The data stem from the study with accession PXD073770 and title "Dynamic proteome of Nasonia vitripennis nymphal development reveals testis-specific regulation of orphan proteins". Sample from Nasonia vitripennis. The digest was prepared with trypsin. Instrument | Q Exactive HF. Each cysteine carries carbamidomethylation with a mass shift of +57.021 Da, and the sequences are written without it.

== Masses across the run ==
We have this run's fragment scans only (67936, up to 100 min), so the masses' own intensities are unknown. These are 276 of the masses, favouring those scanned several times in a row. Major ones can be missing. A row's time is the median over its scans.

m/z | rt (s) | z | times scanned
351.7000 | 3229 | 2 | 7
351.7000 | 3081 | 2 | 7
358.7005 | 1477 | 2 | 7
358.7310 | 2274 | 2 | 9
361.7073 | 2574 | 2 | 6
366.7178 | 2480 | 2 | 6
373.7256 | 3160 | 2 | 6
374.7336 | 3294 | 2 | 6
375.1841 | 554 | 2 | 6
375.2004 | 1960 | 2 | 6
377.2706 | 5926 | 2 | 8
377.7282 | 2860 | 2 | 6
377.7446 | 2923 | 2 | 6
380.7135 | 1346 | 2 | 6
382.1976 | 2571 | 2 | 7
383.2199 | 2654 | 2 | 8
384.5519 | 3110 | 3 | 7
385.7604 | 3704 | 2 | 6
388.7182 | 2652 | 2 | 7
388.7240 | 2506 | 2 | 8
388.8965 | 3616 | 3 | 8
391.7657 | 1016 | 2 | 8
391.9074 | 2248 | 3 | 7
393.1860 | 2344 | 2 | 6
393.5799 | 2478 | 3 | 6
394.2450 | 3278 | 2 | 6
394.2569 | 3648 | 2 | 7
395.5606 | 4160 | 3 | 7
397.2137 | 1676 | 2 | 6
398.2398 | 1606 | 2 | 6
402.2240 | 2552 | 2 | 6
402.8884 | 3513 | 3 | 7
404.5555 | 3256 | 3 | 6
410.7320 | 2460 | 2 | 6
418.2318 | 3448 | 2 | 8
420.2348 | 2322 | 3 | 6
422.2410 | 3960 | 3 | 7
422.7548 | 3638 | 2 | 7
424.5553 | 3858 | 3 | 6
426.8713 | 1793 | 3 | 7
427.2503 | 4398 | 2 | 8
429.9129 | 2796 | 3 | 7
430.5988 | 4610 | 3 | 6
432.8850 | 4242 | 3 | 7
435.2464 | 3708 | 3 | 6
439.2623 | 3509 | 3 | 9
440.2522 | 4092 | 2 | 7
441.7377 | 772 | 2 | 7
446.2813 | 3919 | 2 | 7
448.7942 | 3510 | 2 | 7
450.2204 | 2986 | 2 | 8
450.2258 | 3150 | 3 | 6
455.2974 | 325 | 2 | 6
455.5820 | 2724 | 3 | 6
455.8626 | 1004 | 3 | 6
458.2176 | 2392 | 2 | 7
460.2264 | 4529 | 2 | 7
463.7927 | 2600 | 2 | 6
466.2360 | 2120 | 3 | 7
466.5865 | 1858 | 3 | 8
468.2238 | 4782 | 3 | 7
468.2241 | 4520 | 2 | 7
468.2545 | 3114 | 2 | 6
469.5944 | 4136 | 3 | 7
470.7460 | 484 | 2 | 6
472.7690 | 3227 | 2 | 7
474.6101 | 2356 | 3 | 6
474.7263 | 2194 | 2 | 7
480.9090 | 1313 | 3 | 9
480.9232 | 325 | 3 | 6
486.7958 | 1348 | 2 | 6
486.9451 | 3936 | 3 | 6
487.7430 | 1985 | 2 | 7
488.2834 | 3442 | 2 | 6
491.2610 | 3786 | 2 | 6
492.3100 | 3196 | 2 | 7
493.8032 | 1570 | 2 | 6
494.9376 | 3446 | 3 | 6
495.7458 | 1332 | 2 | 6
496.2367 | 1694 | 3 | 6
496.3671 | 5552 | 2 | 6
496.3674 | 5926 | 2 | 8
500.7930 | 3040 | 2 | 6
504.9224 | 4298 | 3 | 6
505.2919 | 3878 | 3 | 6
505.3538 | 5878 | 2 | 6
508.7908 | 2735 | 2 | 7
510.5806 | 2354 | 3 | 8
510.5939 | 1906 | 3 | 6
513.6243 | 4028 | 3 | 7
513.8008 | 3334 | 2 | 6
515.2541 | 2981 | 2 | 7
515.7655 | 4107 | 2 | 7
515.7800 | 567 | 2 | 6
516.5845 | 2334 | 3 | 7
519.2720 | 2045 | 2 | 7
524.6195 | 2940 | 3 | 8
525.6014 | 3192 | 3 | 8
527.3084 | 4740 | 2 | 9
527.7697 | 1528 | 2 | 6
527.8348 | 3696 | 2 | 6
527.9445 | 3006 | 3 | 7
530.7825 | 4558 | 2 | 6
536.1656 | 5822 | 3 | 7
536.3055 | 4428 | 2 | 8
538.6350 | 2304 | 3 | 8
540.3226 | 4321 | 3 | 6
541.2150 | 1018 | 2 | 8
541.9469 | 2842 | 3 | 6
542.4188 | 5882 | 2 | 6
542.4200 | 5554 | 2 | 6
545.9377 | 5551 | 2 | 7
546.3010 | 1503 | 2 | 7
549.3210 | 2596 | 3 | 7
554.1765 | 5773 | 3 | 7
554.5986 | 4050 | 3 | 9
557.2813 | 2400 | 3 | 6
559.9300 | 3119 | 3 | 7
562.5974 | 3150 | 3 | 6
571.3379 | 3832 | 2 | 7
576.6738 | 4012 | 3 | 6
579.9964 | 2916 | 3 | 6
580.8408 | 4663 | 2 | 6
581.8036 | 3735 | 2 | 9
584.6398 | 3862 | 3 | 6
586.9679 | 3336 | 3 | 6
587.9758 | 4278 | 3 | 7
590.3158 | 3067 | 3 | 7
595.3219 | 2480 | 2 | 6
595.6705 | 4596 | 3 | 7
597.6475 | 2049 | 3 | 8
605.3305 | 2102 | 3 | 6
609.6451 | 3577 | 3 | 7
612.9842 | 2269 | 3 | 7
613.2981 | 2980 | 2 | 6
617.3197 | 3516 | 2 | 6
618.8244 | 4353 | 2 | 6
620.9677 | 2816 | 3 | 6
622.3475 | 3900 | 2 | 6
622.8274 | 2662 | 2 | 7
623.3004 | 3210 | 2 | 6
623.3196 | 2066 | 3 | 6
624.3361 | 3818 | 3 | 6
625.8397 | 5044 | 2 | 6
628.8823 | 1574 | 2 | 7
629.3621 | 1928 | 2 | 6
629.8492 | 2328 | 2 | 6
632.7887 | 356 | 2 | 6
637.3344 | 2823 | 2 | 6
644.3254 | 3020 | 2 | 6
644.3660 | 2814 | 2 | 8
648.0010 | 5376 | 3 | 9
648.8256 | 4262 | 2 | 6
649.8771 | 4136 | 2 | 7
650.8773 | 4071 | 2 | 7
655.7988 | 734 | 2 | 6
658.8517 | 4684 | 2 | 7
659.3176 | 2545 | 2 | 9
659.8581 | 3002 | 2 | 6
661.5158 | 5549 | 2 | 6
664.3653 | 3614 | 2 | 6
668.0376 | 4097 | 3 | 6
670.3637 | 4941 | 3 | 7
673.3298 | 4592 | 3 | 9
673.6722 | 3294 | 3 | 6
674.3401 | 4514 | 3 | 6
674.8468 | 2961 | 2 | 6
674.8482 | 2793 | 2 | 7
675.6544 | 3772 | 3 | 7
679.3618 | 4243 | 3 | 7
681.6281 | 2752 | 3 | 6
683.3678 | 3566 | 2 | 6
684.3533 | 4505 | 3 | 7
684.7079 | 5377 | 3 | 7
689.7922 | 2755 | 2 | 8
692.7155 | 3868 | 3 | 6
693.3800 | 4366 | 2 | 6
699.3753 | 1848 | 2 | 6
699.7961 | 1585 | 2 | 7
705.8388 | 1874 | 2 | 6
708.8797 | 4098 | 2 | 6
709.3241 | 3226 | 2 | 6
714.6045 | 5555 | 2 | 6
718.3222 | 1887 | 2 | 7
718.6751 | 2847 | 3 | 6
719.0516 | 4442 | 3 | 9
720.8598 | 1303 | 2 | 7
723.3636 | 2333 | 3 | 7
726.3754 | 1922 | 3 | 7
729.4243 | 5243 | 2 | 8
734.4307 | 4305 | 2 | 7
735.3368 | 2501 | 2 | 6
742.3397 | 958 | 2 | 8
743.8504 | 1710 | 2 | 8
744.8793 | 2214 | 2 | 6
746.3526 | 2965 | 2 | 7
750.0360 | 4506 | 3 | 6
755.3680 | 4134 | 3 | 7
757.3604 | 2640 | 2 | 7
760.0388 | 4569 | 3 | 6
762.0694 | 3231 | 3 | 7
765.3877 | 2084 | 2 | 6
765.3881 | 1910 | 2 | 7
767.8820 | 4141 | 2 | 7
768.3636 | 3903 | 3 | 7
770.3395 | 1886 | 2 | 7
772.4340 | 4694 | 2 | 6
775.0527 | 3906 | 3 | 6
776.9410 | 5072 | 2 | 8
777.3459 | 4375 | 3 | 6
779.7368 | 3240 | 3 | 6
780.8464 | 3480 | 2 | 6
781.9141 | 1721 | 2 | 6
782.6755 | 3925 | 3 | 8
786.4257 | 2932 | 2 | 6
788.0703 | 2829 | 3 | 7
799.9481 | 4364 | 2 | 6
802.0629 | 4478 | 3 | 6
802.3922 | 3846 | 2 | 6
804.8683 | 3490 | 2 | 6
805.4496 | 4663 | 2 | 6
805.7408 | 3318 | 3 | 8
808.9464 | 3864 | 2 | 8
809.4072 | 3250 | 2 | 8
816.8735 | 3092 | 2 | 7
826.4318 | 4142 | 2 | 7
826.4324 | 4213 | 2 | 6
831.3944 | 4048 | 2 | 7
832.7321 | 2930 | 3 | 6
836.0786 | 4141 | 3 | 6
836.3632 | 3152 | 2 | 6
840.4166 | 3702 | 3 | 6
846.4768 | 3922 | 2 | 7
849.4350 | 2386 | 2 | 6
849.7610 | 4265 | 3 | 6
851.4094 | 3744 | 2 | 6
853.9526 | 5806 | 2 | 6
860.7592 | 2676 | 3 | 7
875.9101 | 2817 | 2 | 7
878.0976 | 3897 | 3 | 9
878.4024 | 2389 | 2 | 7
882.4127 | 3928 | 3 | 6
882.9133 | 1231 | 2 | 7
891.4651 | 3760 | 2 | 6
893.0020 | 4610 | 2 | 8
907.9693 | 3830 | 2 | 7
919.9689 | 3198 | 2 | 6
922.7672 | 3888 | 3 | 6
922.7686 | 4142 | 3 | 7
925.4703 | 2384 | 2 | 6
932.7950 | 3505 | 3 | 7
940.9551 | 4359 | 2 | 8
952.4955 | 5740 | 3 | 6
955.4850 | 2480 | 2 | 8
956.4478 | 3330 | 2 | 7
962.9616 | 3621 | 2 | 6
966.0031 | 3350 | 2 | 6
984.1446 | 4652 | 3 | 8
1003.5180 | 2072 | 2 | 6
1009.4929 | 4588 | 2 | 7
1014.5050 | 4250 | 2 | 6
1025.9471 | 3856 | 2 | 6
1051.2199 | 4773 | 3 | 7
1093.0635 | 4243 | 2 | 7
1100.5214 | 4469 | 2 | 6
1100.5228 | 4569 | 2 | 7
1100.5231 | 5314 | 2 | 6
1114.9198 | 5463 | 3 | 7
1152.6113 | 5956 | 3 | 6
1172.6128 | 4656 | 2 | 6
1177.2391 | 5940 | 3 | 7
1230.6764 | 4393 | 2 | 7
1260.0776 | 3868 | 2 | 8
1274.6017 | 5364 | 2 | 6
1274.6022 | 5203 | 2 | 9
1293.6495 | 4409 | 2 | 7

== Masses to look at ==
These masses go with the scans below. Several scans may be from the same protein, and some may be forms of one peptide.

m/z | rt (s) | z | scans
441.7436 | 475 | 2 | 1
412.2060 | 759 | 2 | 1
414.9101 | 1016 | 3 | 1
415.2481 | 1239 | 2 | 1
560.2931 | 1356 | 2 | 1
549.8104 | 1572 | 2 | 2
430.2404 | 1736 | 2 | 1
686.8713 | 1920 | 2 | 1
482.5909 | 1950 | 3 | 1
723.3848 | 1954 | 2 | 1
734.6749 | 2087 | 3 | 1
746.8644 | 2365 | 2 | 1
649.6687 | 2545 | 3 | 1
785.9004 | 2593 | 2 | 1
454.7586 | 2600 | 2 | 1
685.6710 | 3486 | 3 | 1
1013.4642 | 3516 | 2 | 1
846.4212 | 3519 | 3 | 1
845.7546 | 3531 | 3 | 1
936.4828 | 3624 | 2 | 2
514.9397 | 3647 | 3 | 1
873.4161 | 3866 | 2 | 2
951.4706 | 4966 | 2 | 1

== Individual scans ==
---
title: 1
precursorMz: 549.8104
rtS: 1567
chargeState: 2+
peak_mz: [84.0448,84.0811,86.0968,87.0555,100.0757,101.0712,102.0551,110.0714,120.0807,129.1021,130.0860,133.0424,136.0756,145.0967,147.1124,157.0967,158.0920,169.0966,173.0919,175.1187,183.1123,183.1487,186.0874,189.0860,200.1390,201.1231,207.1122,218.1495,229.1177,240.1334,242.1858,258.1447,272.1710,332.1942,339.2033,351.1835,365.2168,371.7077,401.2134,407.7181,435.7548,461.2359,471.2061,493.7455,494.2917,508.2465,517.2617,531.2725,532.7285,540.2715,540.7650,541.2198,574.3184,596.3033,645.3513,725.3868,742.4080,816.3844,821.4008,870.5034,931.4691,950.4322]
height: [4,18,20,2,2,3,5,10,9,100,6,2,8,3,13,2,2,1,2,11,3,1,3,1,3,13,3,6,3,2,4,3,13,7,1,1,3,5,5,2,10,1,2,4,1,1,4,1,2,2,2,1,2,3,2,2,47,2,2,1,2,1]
Sequence: DLKPALENAK
Confidence in the match: 99%
From: Laminin subunit alpha (A0A7M7Q8R6)
Marked peaks: 84.0448 immonium E-H2O | 84.0811 immonium K-NH3 | 86.0968 immonium L/I | 87.0555 immonium N | 102.0551 immonium E | 129.1021 y1-H2O | 130.0860 y1-NH3 | 147.1124 y1 | 200.1390 y2-H2O | 201.1231 a2 | 218.1495 y2 | 229.1177 b2 | 332.1942 y3 | 339.2033 b3-H2O | 371.7077 y7++ | 435.7548 y8++ | 461.2359 y4 | 574.3184 y5 | 596.3033 PALENA internal | 645.3513 y6 | 725.3868 y7-NH3 | 742.4080 y7 | 870.5034 y8

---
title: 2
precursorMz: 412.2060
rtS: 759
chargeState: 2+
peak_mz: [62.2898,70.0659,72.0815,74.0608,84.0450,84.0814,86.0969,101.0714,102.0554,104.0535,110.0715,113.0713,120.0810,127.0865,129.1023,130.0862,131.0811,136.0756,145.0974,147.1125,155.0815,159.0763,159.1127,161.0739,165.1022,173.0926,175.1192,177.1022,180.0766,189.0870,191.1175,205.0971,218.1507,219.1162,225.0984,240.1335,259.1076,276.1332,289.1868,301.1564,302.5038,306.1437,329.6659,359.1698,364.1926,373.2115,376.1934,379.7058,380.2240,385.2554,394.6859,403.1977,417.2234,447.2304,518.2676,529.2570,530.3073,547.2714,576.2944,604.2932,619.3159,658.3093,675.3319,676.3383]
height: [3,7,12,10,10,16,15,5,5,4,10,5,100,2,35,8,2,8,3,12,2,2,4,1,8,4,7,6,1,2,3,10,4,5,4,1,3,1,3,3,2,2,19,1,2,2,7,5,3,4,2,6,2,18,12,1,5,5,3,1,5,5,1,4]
Sequence: FGTAANSR
Confidence in the match: 99%
From: Laminin subunit alpha (A0A7M7Q8R6)
Marked peaks: 74.0608 immonium T | 120.0810 immonium F | 131.0811 GT-CO internal | 145.0974 TA-CO internal | 155.0815 TA-H2O internal | 159.0763 GT internal | 173.0926 TA internal | 175.1192 y1 | 177.1022 a2 | 205.0971 b2 | 301.1564 y6-H2O++ | 306.1437 b3 | 329.6659 y7-H2O++ | 359.1698 b4-H2O | 376.1934 y3 | 403.1977 precursor-H2O++ | 447.2304 y4 | 518.2676 y5 | 619.3159 y6 | 676.3383 y7

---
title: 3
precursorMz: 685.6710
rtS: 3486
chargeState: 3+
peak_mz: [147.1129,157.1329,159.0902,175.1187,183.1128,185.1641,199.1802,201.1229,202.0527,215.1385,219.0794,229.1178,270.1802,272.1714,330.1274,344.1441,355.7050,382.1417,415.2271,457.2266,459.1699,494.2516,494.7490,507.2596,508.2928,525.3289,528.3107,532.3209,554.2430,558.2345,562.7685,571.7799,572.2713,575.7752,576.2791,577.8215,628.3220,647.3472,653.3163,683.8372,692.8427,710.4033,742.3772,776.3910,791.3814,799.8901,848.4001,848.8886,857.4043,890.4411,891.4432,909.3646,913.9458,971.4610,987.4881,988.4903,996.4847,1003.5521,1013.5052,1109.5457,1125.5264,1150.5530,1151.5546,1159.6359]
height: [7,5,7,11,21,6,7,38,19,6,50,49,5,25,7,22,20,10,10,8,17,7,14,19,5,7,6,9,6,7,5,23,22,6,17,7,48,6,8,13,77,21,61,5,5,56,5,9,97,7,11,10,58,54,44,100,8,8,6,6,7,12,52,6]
Sequence: LDIDDVEIESTDNAPRPR
Confidence in the match: 99%
From: Laminin subunit alpha (A0A7M7Q8R6)
Marked peaks: 175.1187 y1 | 201.1229 a2 | 229.1178 b2 | 272.1714 y2 | 330.1274 DDV internal | 344.1441 DID internal | 355.7050 y6++ | 457.2266 b4 | 459.1699 DIDD internal | 507.2596 y9++ | 508.2928 y4-NH3 | 525.3289 y4 | 554.2430 b5-H2O | 571.7799 y10++ | 628.3220 y11++ | 653.3163 b6-H2O | 683.8372 y12-H2O++ | 692.8427 y12++ | 710.4033 y6 | 742.3772 y13++ | 791.3814 y14-NH3++ | 799.8901 y14++ | 848.4001 y15-H2O++ | 848.8886 y15-NH3++ | 857.4043 y15++ | 913.9458 y16++ | 971.4610 y17++ | 996.4847 y9-NH3 | 1013.5052 y9 | 1125.5264 y10-NH3

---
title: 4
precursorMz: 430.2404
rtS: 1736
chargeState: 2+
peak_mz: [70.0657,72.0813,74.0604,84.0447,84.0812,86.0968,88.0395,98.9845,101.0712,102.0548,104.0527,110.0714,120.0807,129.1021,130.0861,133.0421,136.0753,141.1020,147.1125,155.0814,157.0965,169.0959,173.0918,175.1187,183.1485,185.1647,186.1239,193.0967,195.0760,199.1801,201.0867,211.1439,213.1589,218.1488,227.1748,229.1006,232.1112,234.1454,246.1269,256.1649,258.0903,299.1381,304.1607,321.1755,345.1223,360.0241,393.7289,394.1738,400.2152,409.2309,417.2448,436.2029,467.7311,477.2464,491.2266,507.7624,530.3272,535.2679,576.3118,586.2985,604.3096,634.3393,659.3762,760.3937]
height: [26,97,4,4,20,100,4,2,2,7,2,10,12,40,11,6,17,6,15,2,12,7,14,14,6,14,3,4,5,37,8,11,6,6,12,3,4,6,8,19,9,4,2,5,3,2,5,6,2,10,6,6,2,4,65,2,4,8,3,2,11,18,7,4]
Sequence: VGVIPCSK
Confidence in the match: 99%
From: Laminin subunit alpha (A0A7M7Q8R6)
Marked peaks: 70.0657 immonium P | 72.0813 immonium V | 84.0812 immonium K-NH3 | 86.0968 immonium L/I | 129.1021 a2 | 130.0861 y1-NH3 | 133.0421 immonium C(cam) | 147.1125 y1 | 157.0965 b2 | 183.1485 IP-CO internal | 185.1647 VI-CO internal | 211.1439 IP internal | 213.1589 VI internal | 234.1454 y2 | 256.1649 b3 | 258.0903 PC internal | 345.1223 PCS internal | 394.1738 y3 | 491.2266 y4 | 586.2985 y5-H2O | 604.3096 y5 | 760.3937 y7

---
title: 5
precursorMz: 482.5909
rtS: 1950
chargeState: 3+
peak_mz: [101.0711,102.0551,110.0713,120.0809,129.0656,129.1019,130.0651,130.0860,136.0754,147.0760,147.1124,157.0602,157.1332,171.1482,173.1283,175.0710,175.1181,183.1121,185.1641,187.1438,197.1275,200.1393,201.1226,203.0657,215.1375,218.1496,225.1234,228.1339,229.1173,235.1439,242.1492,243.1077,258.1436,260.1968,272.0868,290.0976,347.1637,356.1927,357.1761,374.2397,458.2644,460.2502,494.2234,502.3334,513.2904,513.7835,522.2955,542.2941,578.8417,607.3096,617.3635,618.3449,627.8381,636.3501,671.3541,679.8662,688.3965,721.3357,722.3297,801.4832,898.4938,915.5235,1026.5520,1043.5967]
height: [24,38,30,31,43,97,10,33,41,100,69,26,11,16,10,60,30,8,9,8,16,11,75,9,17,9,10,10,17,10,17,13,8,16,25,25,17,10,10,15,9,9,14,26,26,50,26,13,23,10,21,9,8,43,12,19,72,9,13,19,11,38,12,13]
Sequence: SSDIQNIADKNIK
Confidence in the match: 99%
From: Laminin subunit alpha (A0A7M7Q8R6)
Marked peaks: 101.0711 immonium Q | 129.1019 y1-H2O | 130.0860 y1-NH3 | 147.0760 a2 | 147.1124 y1 | 157.0602 b2-H2O | 175.0710 b2 | 200.1393 NI-CO internal | 201.1226 DI-CO internal | 203.0657 SD internal | 228.1339 NI internal | 229.1173 DI internal | 242.1492 IQ internal | 243.1077 QN internal | 260.1968 y2 | 272.0868 b3-H2O | 290.0976 b3 | 356.1927 IQN internal | 357.1761 DIQ internal | 374.2397 y3 | 458.2644 y8++ | 502.3334 y4 | 513.2904 y9-H2O++ | 513.7835 y9-NH3++ | 522.2955 y9++ | 578.8417 y10++ | 617.3635 y5 | 627.8381 y11-NH3++ | 636.3501 y11++ | 671.3541 y12-NH3++ | 679.8662 y12++ | 688.3965 y6 | 801.4832 y7 | 898.4938 y8-NH3 | 915.5235 y8 | 1026.5520 y9-NH3

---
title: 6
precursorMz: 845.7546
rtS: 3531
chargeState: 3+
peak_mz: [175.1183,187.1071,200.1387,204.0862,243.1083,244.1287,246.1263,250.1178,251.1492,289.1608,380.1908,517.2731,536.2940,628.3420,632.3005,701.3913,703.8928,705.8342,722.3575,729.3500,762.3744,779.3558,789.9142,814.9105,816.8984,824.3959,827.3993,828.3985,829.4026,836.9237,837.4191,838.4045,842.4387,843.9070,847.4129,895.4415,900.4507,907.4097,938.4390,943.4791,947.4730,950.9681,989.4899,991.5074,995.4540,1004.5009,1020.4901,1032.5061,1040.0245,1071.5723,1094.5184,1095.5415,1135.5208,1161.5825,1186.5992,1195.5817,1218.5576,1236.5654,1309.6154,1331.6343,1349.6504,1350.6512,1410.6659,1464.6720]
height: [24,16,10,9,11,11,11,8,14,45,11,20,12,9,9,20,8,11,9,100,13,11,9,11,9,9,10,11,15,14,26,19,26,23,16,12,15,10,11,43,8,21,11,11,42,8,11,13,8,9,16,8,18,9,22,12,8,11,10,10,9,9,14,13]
Sequence: DVNQANHQLDTIDKTLPDIDNR
Confidence in the match: 99%
From: Laminin subunit alpha (A0A7M7Q8R6)
Marked peaks: 175.1183 y1 | 187.1071 a2 | 243.1083 NQ internal | 244.1287 DK internal | 289.1608 y2 | 517.2731 y4 | 536.2940 y9++ | 632.3005 y5 | 729.3500 y6 | 779.3558 b7 | 838.4045 b15-H2O++ | 842.4387 y7 | 847.4129 b15++ | 895.4415 b16-NH3++ | 907.4097 b8 | 943.4791 y8 | 947.4730 y16++ | 1004.5009 y17++ | 1020.4901 b9 | 1040.0245 y18++ | 1071.5723 y9 | 1095.5415 y19-NH3++ | 1135.5208 b10 | 1186.5992 y10 | 1218.5576 b11-H2O | 1236.5654 b11 | 1331.6343 b12-H2O | 1349.6504 b12 | 1350.6512 b12 M+1 | 1464.6720 b13

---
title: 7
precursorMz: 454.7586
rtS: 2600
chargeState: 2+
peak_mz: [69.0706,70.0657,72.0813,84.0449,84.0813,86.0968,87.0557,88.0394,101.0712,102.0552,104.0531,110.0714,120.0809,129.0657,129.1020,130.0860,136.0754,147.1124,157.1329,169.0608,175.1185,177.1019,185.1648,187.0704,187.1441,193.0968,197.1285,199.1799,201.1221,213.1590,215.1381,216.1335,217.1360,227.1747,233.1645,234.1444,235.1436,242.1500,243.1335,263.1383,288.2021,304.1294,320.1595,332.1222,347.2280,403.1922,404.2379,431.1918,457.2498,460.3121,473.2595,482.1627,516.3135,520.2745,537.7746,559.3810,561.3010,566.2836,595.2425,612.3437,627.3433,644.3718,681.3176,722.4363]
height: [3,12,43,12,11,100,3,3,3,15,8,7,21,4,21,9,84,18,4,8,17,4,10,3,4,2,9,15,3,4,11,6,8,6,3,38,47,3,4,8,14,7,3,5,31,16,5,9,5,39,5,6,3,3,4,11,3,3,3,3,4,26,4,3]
Sequence: EGYVILSK
Confidence in the match: 99%
From: Laminin subunit alpha (A0A7M7Q8R6)
Marked peaks: 72.0813 immonium V | 84.0449 immonium E-H2O | 84.0813 immonium K-NH3 | 86.0968 immonium L/I | 102.0552 a1 | 129.1020 y1-H2O | 130.0860 y1-NH3 | 136.0754 immonium Y | 147.1124 y1 | 169.0608 b2-H2O | 185.1648 VI-CO internal | 187.0704 b2 | 199.1799 IL-CO internal | 201.1221 LS internal | 213.1590 VI internal | 216.1335 y2-H2O | 227.1747 IL internal | 234.1444 y2 | 235.1436 YV-CO internal | 263.1383 YV internal | 320.1595 GYV internal | 332.1222 b3-H2O | 347.2280 y3 | 431.1918 b4-H2O | 460.3121 y4 | 559.3810 y5 | 722.4363 y6

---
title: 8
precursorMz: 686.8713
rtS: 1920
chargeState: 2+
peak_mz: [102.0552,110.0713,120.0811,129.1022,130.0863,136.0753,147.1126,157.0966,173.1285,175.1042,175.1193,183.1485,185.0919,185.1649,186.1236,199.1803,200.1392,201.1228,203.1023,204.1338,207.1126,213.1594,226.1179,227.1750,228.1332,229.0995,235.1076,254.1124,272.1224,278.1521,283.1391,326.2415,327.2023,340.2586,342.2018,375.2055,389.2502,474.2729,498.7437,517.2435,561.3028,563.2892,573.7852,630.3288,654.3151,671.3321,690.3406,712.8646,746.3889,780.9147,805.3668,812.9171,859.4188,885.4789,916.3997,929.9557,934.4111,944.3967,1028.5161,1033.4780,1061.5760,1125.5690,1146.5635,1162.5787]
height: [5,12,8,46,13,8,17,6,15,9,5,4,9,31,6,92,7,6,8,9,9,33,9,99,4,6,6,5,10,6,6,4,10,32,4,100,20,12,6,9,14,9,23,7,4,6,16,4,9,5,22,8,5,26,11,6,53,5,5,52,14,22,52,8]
Sequence: LIIVEDEGDGKGK
Confidence in the match: 99%
From: Laminin subunit alpha (A0A7M7Q8R6)
Marked peaks: 102.0552 immonium E | 129.1022 y1-H2O | 130.0863 y1-NH3 | 147.1126 y1 | 185.1649 IV-CO internal | 186.1236 y2-H2O | 199.1803 a2 | 204.1338 y2 | 213.1594 IV internal | 227.1750 b2 | 326.2415 IIV internal | 340.2586 b3 | 342.2018 IVE internal | 389.2502 y4 | 517.2435 y10++ | 561.3028 y6 | 573.7852 y11++ | 630.3288 y12++ | 690.3406 y7 | 805.3668 y8 | 916.3997 y9-H2O | 934.4111 y9 | 1033.4780 y10 | 1146.5635 y11

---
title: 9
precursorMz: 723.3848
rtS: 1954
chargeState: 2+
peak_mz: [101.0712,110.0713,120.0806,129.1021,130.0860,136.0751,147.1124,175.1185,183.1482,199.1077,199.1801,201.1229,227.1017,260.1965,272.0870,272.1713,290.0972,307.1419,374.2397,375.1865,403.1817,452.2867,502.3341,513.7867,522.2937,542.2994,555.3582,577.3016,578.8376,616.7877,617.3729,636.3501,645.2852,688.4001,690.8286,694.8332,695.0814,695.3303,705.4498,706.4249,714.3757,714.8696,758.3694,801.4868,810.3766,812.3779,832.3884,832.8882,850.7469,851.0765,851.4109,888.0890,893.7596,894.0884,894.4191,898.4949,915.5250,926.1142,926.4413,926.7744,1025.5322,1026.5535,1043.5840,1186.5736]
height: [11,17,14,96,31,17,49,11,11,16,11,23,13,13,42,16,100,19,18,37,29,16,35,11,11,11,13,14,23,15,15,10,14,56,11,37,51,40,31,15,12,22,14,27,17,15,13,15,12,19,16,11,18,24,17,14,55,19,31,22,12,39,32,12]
The same neutral mass as scan 5, at another charge and at about the same time. Recurring here: scan 5's y3, y4, y6, y7, y8, y9++, y10++ and y11++.
Sequence: SSDIQNIADKNIK
Confidence in the match: 99%
From: Laminin subunit alpha (A0A7M7Q8R6)
Marked peaks: 101.0712 immonium Q | 129.1021 y1-H2O | 130.0860 y1-NH3 | 147.1124 y1 | 260.1965 y2 | 272.0870 b3-H2O | 290.0972 b3 | 374.2397 y3 | 375.1865 a4 | 403.1817 b4 | 502.3341 y4 | 513.7867 y9-NH3++ | 522.2937 y9++ | 578.8376 y10++ | 636.3501 y11++ | 645.2852 b6 | 688.4001 y6 | 714.3757 precursor-H2O++ | 714.8696 precursor-NH3++ | 758.3694 b7 | 801.4868 y7 | 812.3779 b8-NH3 | 898.4949 y8-NH3 | 915.5250 y8 | 1026.5535 y9-NH3 | 1043.5840 y9 | 1186.5736 b11

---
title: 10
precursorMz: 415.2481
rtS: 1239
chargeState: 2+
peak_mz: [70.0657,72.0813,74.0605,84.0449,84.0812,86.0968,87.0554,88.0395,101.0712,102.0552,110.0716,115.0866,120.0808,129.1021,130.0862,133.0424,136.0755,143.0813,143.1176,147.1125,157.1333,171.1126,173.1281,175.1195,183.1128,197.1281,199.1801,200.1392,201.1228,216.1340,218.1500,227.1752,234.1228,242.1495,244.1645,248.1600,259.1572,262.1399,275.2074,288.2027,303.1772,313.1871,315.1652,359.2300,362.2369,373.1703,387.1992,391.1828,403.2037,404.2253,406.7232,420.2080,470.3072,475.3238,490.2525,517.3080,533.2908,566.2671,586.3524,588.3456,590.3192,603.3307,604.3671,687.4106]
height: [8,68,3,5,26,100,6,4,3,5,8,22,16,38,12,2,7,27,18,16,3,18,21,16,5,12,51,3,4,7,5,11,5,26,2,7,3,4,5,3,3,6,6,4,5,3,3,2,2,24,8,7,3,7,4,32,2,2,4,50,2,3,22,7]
Sequence: AAVAITQR
Confidence in the match: 99%
From: Laminin subunit alpha (A0A7M7Q8R6)
Marked peaks: 72.0813 immonium V | 74.0605 immonium T | 84.0449 immonium Q-NH3 | 86.0968 immonium L/I | 101.0712 immonium Q | 115.0866 a2 | 143.0813 b2 | 143.1176 AV-CO internal | 171.1126 AV internal | 175.1195 y1 | 242.1495 b3 | 259.1572 y4++ | 303.1772 y2 | 313.1871 b4 | 387.1992 y3-NH3 | 404.2253 y3 | 517.3080 y4 | 588.3456 y5 | 687.4106 y6

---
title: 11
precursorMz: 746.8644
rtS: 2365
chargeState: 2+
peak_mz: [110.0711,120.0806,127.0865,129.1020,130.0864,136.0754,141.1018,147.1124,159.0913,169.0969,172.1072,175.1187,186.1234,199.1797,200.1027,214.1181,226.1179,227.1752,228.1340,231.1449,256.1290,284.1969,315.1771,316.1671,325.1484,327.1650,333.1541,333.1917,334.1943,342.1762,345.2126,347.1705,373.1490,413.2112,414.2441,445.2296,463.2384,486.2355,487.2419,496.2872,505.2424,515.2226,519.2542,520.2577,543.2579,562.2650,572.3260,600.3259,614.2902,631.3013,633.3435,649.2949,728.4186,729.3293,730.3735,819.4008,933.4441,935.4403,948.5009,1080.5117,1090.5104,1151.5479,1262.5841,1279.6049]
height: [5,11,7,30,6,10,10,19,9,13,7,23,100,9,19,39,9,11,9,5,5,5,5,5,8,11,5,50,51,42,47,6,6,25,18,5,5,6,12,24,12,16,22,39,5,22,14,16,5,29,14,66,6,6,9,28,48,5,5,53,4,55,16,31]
Sequence: NVQAFNAVSGCPTK
Confidence in the match: 99%
From: Laminin subunit alpha (A0A7M7Q8R6)
Marked peaks: 120.0806 immonium F | 129.1020 y1-H2O | 130.0864 y1-NH3 | 147.1124 y1 | 172.1072 QA-CO internal | 186.1234 a2 | 200.1027 QA internal | 214.1181 b2 | 228.1340 VQ internal | 325.1484 b3-NH3 | 333.1541 AFN internal | 342.1762 b3 | 345.2126 y3 | 347.1705 QAF internal | 413.2112 b4 | 505.2424 y4 | 543.2579 b5-NH3 | 562.2650 y5 | 631.3013 y12-H2O++ | 649.2949 y6 | 819.4008 y8 | 933.4441 y9 | 1080.5117 y10 | 1151.5479 y11 | 1262.5841 y12-NH3 | 1279.6049 y12

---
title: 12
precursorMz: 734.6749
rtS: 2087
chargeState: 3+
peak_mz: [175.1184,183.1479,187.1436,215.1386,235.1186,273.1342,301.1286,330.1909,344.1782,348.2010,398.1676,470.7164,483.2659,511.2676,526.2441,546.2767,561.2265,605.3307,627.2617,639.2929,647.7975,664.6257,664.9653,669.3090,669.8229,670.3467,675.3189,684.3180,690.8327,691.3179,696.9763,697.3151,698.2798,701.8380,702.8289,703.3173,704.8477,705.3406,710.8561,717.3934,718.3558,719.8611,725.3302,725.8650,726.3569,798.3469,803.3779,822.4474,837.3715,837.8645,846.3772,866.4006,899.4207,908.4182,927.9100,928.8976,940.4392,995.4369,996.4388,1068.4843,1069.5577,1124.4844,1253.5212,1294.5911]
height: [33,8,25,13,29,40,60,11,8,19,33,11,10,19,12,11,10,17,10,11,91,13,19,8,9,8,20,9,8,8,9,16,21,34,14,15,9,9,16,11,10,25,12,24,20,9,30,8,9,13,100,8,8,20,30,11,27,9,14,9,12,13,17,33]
Sequence: LPHYPANDPEQHQENAWR
Confidence in the match: 99%
From: Laminin subunit alpha (A0A7M7Q8R6)
Marked peaks: 175.1184 y1 | 183.1479 a2 | 235.1186 PH internal | 273.1342 HY-CO internal | 301.1286 HY internal | 330.1909 b3-H2O | 348.2010 b3 | 398.1676 PAND internal | 470.7164 y7++ | 511.2676 b4 | 546.2767 y4 | 647.7975 y10++ | 664.6257 y16+++ | 664.9653 y16+++ M+1 | 675.3189 y5 | 691.3179 b12-H2O++ | 696.9763 y17+++ | 697.3151 y17+++ M+1 | 803.3779 y6 | 837.3715 y14-H2O++ | 837.8645 y14-NH3++ | 846.3772 y14++ | 908.4182 b8 | 927.9100 y15++ | 940.4392 y7 | 996.4388 y16++ | 1068.4843 y8 | 1294.5911 y10

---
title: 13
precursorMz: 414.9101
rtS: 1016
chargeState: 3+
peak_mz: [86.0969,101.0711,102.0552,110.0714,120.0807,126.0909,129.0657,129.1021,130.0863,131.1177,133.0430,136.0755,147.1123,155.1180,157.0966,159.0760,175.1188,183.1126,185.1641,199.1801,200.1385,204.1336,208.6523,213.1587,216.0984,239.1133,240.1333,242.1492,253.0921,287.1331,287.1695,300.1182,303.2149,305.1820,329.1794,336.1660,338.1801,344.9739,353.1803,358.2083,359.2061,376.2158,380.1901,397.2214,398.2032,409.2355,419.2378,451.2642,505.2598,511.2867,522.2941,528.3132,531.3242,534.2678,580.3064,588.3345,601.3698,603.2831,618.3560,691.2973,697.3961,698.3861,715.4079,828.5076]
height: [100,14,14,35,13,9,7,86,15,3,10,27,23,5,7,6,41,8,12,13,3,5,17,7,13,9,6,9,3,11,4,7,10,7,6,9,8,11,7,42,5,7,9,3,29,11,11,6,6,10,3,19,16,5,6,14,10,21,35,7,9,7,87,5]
Sequence: KASQLPSDLKR
Confidence in the match: 99%
From: Laminin subunit alpha (A0A7M7Q8R6)
Marked peaks: 86.0969 immonium L/I | 101.0711 immonium Q | 159.0760 AS internal | 175.1188 y1 | 183.1126 b2-NH3 | 200.1385 b2 | 208.6523 y3++ | 216.0984 SQ internal | 242.1492 QL internal | 287.1331 ASQ internal | 287.1695 b3 | 300.1182 PSD internal | 303.2149 y2 | 329.1794 SQL internal | 358.2083 y6++ | 397.2214 b4-H2O | 398.2032 b4-NH3 | 409.2355 precursor-NH3+++ | 511.2867 b5-NH3 | 522.2941 y9++ | 528.3132 b5 | 531.3242 y4 | 618.3560 y5 | 697.3961 y6-H2O | 698.3861 y6-NH3 | 715.4079 y6

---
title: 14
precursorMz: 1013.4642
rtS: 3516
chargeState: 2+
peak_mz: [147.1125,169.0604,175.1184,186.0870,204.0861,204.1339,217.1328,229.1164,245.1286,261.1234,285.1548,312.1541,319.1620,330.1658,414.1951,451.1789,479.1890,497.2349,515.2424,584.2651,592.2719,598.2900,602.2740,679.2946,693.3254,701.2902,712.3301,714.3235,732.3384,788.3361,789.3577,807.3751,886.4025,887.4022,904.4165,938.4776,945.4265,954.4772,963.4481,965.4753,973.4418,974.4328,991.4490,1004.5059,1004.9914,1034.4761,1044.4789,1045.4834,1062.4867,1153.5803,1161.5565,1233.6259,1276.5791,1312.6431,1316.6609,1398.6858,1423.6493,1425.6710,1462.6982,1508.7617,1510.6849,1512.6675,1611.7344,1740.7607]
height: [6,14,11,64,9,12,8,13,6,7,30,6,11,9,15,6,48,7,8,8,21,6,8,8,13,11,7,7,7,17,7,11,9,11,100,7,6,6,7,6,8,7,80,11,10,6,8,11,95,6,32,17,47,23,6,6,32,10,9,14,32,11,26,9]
Sequence: GQVETSFDVASPNTLCDGK as its M+1 isotope
Confidence in the match: 99%
From: Laminin subunit alpha (A0A7M7Q8R6)
Marked peaks: 147.1125 y1 | 169.0604 b2-NH3 | 186.0870 b2 | 204.1339 y2 | 229.1164 VE internal | 285.1548 b3 | 312.1541 VET-H2O internal | 319.1620 y3 | 330.1658 VET internal | 414.1951 b4 | 451.1789 TSFD internal | 479.1890 y4 | 497.2349 b5-H2O | 515.2424 b5 | 584.2651 b6-H2O | 592.2719 y5 | 602.2740 b6 | 693.3254 y6 | 701.2902 PNTLCD internal | 712.3301 y13++ | 789.3577 y7-H2O | 807.3751 y7 | 886.4025 y8-H2O | 887.4022 y8-NH3 | 904.4165 y8 | 945.4265 b9-H2O | 963.4481 b9 | 973.4418 y9-H2O | 974.4328 y9-NH3 | 991.4490 y9 | 1034.4761 b10 | 1044.4789 y10-H2O | 1045.4834 y10-H2O M+1 | 1062.4867 y10 | 1161.5565 y11 | 1276.5791 y12 | 1423.6493 y13 | 1510.6849 y14 | 1611.7344 y15 | 1740.7607 y16

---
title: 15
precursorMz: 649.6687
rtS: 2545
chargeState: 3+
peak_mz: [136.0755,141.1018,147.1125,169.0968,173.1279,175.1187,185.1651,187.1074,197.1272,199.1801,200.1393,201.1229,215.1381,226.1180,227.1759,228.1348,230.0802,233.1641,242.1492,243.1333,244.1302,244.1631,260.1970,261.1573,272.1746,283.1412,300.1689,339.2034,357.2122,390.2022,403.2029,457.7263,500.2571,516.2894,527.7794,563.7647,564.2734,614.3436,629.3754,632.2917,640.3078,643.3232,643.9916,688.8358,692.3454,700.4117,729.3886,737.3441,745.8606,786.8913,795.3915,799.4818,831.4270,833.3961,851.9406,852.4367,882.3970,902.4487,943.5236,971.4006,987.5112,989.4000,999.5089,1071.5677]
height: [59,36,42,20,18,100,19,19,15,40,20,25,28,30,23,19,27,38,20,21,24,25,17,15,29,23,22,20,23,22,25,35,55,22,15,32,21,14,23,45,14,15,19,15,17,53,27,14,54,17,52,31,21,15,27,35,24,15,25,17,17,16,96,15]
Sequence: DKLVNLHPDTGYRFDR as its M+1 isotope
Confidence in the match: 99%
From: Laminin subunit alpha (A0A7M7Q8R6)
Marked peaks: 136.0755 immonium Y | 175.1187 y1 | 226.1180 b2-H2O | 244.1302 b2 | 339.2034 b3-H2O | 357.2122 b3 | 457.7263 y7++ | 563.7647 y9++ | 632.2917 y10++ | 643.3232 precursor-H2O+++ | 688.8358 y11++ | 737.3441 y12-NH3++ | 745.8606 y12++ | 795.3915 y13++ | 851.9406 y14++ | 852.4367 y14++ M+1

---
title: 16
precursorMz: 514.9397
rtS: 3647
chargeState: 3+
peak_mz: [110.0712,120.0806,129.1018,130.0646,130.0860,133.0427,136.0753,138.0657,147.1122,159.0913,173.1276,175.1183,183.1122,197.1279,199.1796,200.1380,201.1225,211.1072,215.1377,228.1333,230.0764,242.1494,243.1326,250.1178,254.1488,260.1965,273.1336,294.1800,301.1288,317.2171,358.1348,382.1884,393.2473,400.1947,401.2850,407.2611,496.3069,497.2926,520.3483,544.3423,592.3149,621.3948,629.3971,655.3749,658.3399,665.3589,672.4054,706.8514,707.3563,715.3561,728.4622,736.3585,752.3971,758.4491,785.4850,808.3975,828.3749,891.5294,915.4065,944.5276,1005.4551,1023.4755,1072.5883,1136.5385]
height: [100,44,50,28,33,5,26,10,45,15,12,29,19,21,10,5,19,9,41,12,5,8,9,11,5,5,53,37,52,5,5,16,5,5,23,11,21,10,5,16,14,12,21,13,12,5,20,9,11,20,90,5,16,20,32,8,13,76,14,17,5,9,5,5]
Sequence: INDQQWHTIIFK
Confidence in the match: 99%
From: Laminin subunit alpha (A0A7M7Q8R6)
Marked peaks: 110.0712 immonium H | 120.0806 immonium F | 129.1018 y1-H2O | 130.0860 y1-NH3 | 147.1122 y1 | 159.0913 immonium W | 200.1380 a2 | 211.1072 b2-NH3 | 228.1333 b2 | 294.1800 y2 | 358.1348 NDQ internal | 407.2611 y3 | 520.3483 y4 | 592.3149 y9-NH3++ | 621.3948 y5 | 658.3399 y10++ | 706.8514 y11-NH3++ | 707.3563 y11-NH3++ M+1 | 715.3561 y11++ | 758.4491 y6 | 944.5276 y7 | 1005.4551 b8-H2O | 1023.4755 b8 | 1072.5883 y8 | 1136.5385 b9
Likely interfering peptide: HYVLDLLR/2 at m/z 514.80, with 175.1183 y1 | 301.1288 b2 | 400.1947 b3 | 401.2850 y3 | 629.3971 y5 | 728.4622 y6 | 891.5294 y7

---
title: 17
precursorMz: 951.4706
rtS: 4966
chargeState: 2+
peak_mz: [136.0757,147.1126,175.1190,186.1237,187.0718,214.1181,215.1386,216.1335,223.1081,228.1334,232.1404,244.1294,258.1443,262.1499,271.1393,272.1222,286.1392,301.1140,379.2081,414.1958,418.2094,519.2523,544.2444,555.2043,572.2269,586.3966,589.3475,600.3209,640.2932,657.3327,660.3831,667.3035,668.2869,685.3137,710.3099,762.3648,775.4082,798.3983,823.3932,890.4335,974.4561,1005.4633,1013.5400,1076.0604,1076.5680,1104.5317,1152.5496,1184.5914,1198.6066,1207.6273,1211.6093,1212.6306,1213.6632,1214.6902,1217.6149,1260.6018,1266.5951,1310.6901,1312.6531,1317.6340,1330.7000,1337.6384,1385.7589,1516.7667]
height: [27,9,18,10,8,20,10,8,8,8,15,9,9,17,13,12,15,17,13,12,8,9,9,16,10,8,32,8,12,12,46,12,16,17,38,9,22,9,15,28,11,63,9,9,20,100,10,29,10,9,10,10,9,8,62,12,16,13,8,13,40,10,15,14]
Sequence: DGVNGELIVDDDAPIFGR
Confidence in the match: 90%
From: Laminin subunit alpha (A0A7M7Q8R6)
Marked peaks: 175.1190 y1 | 186.1237 VN-CO internal | 187.0718 GE internal | 214.1181 VN internal | 232.1404 y2 | 244.1294 a3 | 271.1393 GVN internal | 272.1222 b3 | 301.1140 NGE internal | 379.2081 y3 | 414.1958 NGEL internal | 555.2043 b6-NH3 | 572.2269 b6 | 589.3475 y5 | 660.3831 y6 | 667.3035 b7-H2O | 668.2869 b7-NH3 | 685.3137 b7 | 775.4082 y7 | 798.3983 b8 | 890.4335 y8 | 1005.4633 y9 | 1104.5317 y10 | 1217.6149 y11 | 1330.7000 y12 | 1516.7667 y14

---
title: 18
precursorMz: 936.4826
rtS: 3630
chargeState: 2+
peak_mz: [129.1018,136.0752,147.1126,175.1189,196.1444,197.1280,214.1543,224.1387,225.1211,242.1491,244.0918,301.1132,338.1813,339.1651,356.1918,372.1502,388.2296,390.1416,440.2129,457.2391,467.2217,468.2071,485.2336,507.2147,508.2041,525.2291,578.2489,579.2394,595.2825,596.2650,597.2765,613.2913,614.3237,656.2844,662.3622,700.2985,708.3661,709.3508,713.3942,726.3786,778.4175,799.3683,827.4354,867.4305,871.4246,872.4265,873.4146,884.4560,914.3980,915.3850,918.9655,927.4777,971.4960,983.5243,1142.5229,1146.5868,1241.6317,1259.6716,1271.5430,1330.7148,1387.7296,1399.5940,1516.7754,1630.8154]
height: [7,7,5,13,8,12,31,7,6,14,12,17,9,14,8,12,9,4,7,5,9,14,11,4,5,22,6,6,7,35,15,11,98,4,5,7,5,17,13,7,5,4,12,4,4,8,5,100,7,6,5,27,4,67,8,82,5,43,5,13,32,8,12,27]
Sequence: QINEGALYVGNVPENVR
Confidence in the match: 99%
From: Laminin subunit alpha (A0A7M7Q8R6)
Marked peaks: 136.0752 immonium Y | 175.1189 y1 | 197.1280 VP internal | 214.1543 a2 | 224.1387 b2-H2O | 225.1211 b2-NH3 | 242.1491 b2 | 244.0918 NE internal | 301.1132 NEG internal | 338.1813 b3-H2O | 339.1651 b3-NH3 | 356.1918 b3 | 372.1502 NEGA internal | 388.2296 y3 | 440.2129 NVPE internal | 457.2391 a4 | 467.2217 b4-H2O | 468.2071 b4-NH3 | 485.2336 b4 | 525.2291 b5-NH3 | 595.2825 b6-H2O | 596.2650 b6-NH3 | 613.2913 b6 | 614.3237 y5 | 708.3661 b7-H2O | 709.3508 b7-NH3 | 713.3942 y6 | 726.3786 b7 | 827.4354 y7 | 867.4305 y8-NH3 | 871.4246 b8-H2O | 884.4560 y8 | 927.4777 precursor-H2O++ | 983.5243 y9 | 1146.5868 y10 | 1259.6716 y11 | 1330.7148 y12 | 1387.7296 y13 | 1516.7754 y14 | 1630.8154 y15

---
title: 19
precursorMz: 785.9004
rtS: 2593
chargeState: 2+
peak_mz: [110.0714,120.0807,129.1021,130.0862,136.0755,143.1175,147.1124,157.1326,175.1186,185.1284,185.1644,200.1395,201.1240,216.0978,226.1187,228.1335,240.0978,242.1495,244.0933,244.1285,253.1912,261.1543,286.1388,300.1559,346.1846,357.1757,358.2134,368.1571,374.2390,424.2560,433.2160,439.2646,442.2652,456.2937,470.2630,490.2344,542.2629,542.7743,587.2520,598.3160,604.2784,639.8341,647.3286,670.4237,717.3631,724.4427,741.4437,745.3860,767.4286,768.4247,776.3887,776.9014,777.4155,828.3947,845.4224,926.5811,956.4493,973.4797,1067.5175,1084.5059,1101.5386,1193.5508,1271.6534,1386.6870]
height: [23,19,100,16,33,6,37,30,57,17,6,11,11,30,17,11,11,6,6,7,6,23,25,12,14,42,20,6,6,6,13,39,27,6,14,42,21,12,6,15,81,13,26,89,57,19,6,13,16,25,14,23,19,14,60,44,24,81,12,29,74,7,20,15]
Sequence: ALDGLQQQINGSGNR
Confidence in the match: 99%
From: Laminin subunit alpha (A0A7M7Q8R6)
Marked peaks: 157.1326 a2 | 175.1186 y1 | 185.1284 b2 | 200.1395 IN-CO internal | 228.1335 IN internal | 242.1495 LQ internal | 286.1388 LDG internal | 300.1559 b3 | 346.1846 y3 | 357.1757 b4 | 433.2160 y4 | 442.2652 a5 | 470.2630 b5 | 490.2344 y5 | 542.2629 y10-H2O++ | 587.2520 y6-NH3 | 598.3160 b6 | 604.2784 y6 | 717.3631 y7 | 776.9014 precursor-H2O++ | 828.3947 y8-NH3 | 845.4224 y8 | 956.4493 y9-NH3 | 973.4797 y9 | 1084.5059 y10-NH3 | 1101.5386 y10 | 1271.6534 y12 | 1386.6870 y13

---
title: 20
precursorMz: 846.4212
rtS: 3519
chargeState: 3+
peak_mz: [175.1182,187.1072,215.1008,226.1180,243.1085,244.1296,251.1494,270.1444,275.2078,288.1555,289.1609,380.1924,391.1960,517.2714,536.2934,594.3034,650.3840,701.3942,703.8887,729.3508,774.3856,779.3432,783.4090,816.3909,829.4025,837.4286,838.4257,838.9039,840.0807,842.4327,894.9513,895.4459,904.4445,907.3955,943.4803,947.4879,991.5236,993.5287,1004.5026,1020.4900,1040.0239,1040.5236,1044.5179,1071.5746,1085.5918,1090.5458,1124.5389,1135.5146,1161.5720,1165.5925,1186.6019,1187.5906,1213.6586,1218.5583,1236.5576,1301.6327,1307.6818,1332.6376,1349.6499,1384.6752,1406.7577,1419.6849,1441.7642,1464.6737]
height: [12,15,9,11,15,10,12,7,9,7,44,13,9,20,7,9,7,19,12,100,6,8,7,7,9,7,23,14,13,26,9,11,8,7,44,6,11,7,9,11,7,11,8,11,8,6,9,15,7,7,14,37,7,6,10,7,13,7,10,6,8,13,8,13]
Sequence: DVNQANHQLDTIDKTLPDIDNR as its M+2 isotope
Confidence in the match: 99%
From: Laminin subunit alpha (A0A7M7Q8R6)
Marked peaks: 175.1182 y1 | 187.1072 a2 | 215.1008 b2 | 243.1085 NQ internal | 244.1296 DK internal | 289.1609 y2 | 517.2714 y4 | 536.2934 y9++ | 729.3508 y6 | 774.3856 y20+++ | 779.3432 b7 | 838.9039 b15-NH3++ | 840.0807 precursor-NH3+++ | 842.4327 y7 | 894.9513 b16-H2O++ | 895.4459 b16-NH3++ | 907.3955 b8 | 943.4803 y8 | 947.4879 y16++ | 1004.5026 y17++ | 1020.4900 b9 | 1040.0239 y18++ | 1040.5236 y18++ M+1 | 1071.5746 y9 | 1135.5146 b10 | 1186.6019 y10 | 1218.5583 b11-H2O | 1236.5576 b11 | 1349.6499 b12 | 1464.6737 b13

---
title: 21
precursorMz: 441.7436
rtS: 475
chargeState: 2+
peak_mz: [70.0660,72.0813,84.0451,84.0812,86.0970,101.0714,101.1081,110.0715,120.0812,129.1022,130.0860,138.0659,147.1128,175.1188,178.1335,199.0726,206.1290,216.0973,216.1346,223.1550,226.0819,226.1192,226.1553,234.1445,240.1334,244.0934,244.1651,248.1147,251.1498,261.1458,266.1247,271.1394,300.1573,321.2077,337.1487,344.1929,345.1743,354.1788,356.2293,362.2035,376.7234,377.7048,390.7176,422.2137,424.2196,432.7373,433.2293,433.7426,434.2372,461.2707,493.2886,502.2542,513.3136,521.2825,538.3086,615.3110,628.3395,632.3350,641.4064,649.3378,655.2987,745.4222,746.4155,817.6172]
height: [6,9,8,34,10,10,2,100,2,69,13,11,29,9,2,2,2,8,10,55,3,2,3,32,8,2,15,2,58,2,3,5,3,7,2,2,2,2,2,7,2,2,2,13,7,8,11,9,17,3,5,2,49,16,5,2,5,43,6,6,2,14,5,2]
Sequence: HLGNVQSK
Confidence in the match: 99%
From: Laminin subunit alpha (A0A7M7Q8R6)
Marked peaks: 72.0813 immonium V | 84.0451 immonium Q-NH3 | 84.0812 immonium K-NH3 | 86.0970 immonium L/I | 101.0714 immonium Q | 101.1081 immonium K | 110.0715 immonium H | 129.1022 y1-H2O | 130.0860 y1-NH3 | 147.1128 y1 | 216.0973 QS internal | 216.1346 y2-H2O | 223.1550 a2 | 234.1445 y2 | 251.1498 b2 | 261.1458 b5++ | 271.1394 GNV internal | 344.1929 y3-H2O | 345.1743 y3-NH3 | 362.2035 y3 | 422.2137 b4 | 432.7373 precursor-H2O++ | 433.2293 precursor-NH3++ | 461.2707 y4 | 493.2886 a5 | 521.2825 b5 | 615.3110 y6-NH3 | 632.3350 y6 | 649.3378 b6 | 745.4222 y7

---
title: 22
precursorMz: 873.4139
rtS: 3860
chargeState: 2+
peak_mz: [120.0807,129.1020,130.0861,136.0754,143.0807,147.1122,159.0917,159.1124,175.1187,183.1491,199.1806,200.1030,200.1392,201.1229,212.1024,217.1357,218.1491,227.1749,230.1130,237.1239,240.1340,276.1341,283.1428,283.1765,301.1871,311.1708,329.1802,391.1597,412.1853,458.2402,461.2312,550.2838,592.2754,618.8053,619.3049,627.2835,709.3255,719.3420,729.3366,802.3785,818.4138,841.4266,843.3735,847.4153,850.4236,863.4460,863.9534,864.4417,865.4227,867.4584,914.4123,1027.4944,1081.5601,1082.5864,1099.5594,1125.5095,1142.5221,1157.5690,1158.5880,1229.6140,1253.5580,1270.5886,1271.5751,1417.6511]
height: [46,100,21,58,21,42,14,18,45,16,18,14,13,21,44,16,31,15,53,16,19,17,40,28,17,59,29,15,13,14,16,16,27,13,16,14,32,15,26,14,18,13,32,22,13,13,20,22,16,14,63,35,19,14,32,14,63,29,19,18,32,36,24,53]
Sequence: AASVFQDIANHMNEAK
Confidence in the match: 99%
From: Laminin subunit alpha (A0A7M7Q8R6)
Marked peaks: 120.0807 immonium F | 129.1020 y1-H2O | 130.0861 y1-NH3 | 143.0807 b2 | 147.1122 y1 | 200.1392 y2-H2O | 201.1229 y2-NH3 | 212.1024 b3-H2O | 218.1491 y2 | 230.1130 b3 | 276.1341 FQ internal | 301.1871 a4 | 311.1708 b4-H2O | 329.1802 b4 | 391.1597 FQD internal | 458.2402 b5-H2O | 461.2312 y4 | 592.2754 y5 | 627.2835 y11-NH3++ | 709.3255 y12++ | 719.3420 b7 | 729.3366 y6 | 802.3785 y14++ | 843.3735 y7 | 914.4123 y8 | 1027.4944 y9 | 1125.5095 y10-NH3 | 1142.5221 y10 | 1253.5580 y11-NH3 | 1270.5886 y11 | 1417.6511 y12

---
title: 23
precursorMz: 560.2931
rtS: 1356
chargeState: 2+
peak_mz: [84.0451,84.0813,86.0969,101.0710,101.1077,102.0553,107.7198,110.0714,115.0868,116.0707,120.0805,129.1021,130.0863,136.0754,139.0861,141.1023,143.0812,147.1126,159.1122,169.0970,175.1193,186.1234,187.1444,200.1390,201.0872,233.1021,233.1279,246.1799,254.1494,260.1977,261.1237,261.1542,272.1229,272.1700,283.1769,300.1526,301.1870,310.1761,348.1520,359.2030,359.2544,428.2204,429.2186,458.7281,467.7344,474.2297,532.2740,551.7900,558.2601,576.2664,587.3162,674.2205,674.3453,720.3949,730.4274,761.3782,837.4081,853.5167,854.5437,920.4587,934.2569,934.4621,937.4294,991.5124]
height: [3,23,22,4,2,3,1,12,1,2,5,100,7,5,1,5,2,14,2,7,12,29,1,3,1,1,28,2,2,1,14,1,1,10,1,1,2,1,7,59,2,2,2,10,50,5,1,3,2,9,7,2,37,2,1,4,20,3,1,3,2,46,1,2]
Sequence: GKPYSLDPSR
Confidence in the match: 99%
From: Laminin subunit alpha (A0A7M7Q8R6)
Marked peaks: 84.0813 immonium K-NH3 | 86.0969 immonium L/I | 101.1077 immonium K | 136.0754 immonium Y | 169.0970 b2-NH3 | 175.1193 y1 | 186.1234 b2 | 233.1279 PY-CO internal | 261.1237 PY internal | 283.1769 b3 | 348.1520 PYS internal | 359.2030 y3 | 458.7281 y8-H2O++ | 467.7344 y8++ | 474.2297 y4 | 576.2664 PYSLD internal | 587.3162 y5 | 674.3453 y6 | 761.3782 b7 | 837.4081 y7 | 934.4621 y8

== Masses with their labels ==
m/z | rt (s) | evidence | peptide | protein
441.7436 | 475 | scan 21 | HLGNVQSK | Laminin subunit alpha (A0A7M7Q8R6)
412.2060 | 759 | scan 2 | FGTAANSR | Laminin subunit alpha (A0A7M7Q8R6)
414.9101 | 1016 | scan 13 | KASQLPSDLKR | Laminin subunit alpha (A0A7M7Q8R6)
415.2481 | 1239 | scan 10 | AAVAITQR | Laminin subunit alpha (A0A7M7Q8R6)
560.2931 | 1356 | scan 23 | GKPYSLDPSR | Laminin subunit alpha (A0A7M7Q8R6)
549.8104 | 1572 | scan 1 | DLKPALENAK | Laminin subunit alpha (A0A7M7Q8R6)
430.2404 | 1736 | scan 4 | VGVIPCSK | Laminin subunit alpha (A0A7M7Q8R6)
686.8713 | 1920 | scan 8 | LIIVEDEGDGKGK | Laminin subunit alpha (A0A7M7Q8R6)
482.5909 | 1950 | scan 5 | SSDIQNIADKNIK | Laminin subunit alpha (A0A7M7Q8R6)
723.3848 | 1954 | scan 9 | SSDIQNIADKNIK | Laminin subunit alpha (A0A7M7Q8R6)
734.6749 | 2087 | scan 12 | LPHYPANDPEQHQENAWR | Laminin subunit alpha (A0A7M7Q8R6)
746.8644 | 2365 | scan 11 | NVQAFNAVSGCPTK | Laminin subunit alpha (A0A7M7Q8R6)
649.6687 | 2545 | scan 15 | DKLVNLHPDTGYRFDR as its M+1 isotope | Laminin subunit alpha (A0A7M7Q8R6)
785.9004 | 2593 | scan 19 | ALDGLQQQINGSGNR | Laminin subunit alpha (A0A7M7Q8R6)
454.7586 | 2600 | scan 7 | EGYVILSK | Laminin subunit alpha (A0A7M7Q8R6)
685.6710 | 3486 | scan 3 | LDIDDVEIESTDNAPRPR | Laminin subunit alpha (A0A7M7Q8R6)
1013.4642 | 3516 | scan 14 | GQVETSFDVASPNTLCDGK as its M+1 isotope | Laminin subunit alpha (A0A7M7Q8R6)
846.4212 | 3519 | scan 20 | DVNQANHQLDTIDKTLPDIDNR as its M+2 isotope | Laminin subunit alpha (A0A7M7Q8R6)
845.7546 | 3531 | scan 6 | DVNQANHQLDTIDKTLPDIDNR | Laminin subunit alpha (A0A7M7Q8R6)
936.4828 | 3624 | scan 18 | QINEGALYVGNVPENVR | Laminin subunit alpha (A0A7M7Q8R6)
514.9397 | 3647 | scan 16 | INDQQWHTIIFK | Laminin subunit alpha (A0A7M7Q8R6)
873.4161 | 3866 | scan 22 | AASVFQDIANHMNEAK | Laminin subunit alpha (A0A7M7Q8R6)
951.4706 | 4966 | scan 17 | DGVNGELIVDDDAPIFGR | Laminin subunit alpha (A0A7M7Q8R6)

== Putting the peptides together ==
- Scans 1, 2, 3, 4, 5, 6, 7, 8, 9, 10, 11, 12, 13, 14, 15, 16, 17, 18, 19, 20, 21, 22 and 23: 21 peptides of Laminin subunit alpha (A0A7M7Q8R6). These scans cover residues 2459-2474, 2514-2544, 2617-2638, 2641-2655, 2785-2797, 2874-2908, 3046-3059, 3158-3192, 3333-3358, 3427-3438, 3440-3457, 3515-3522, 3594-3612, 3640-3647 and 3684-3693 of its 3706 residues.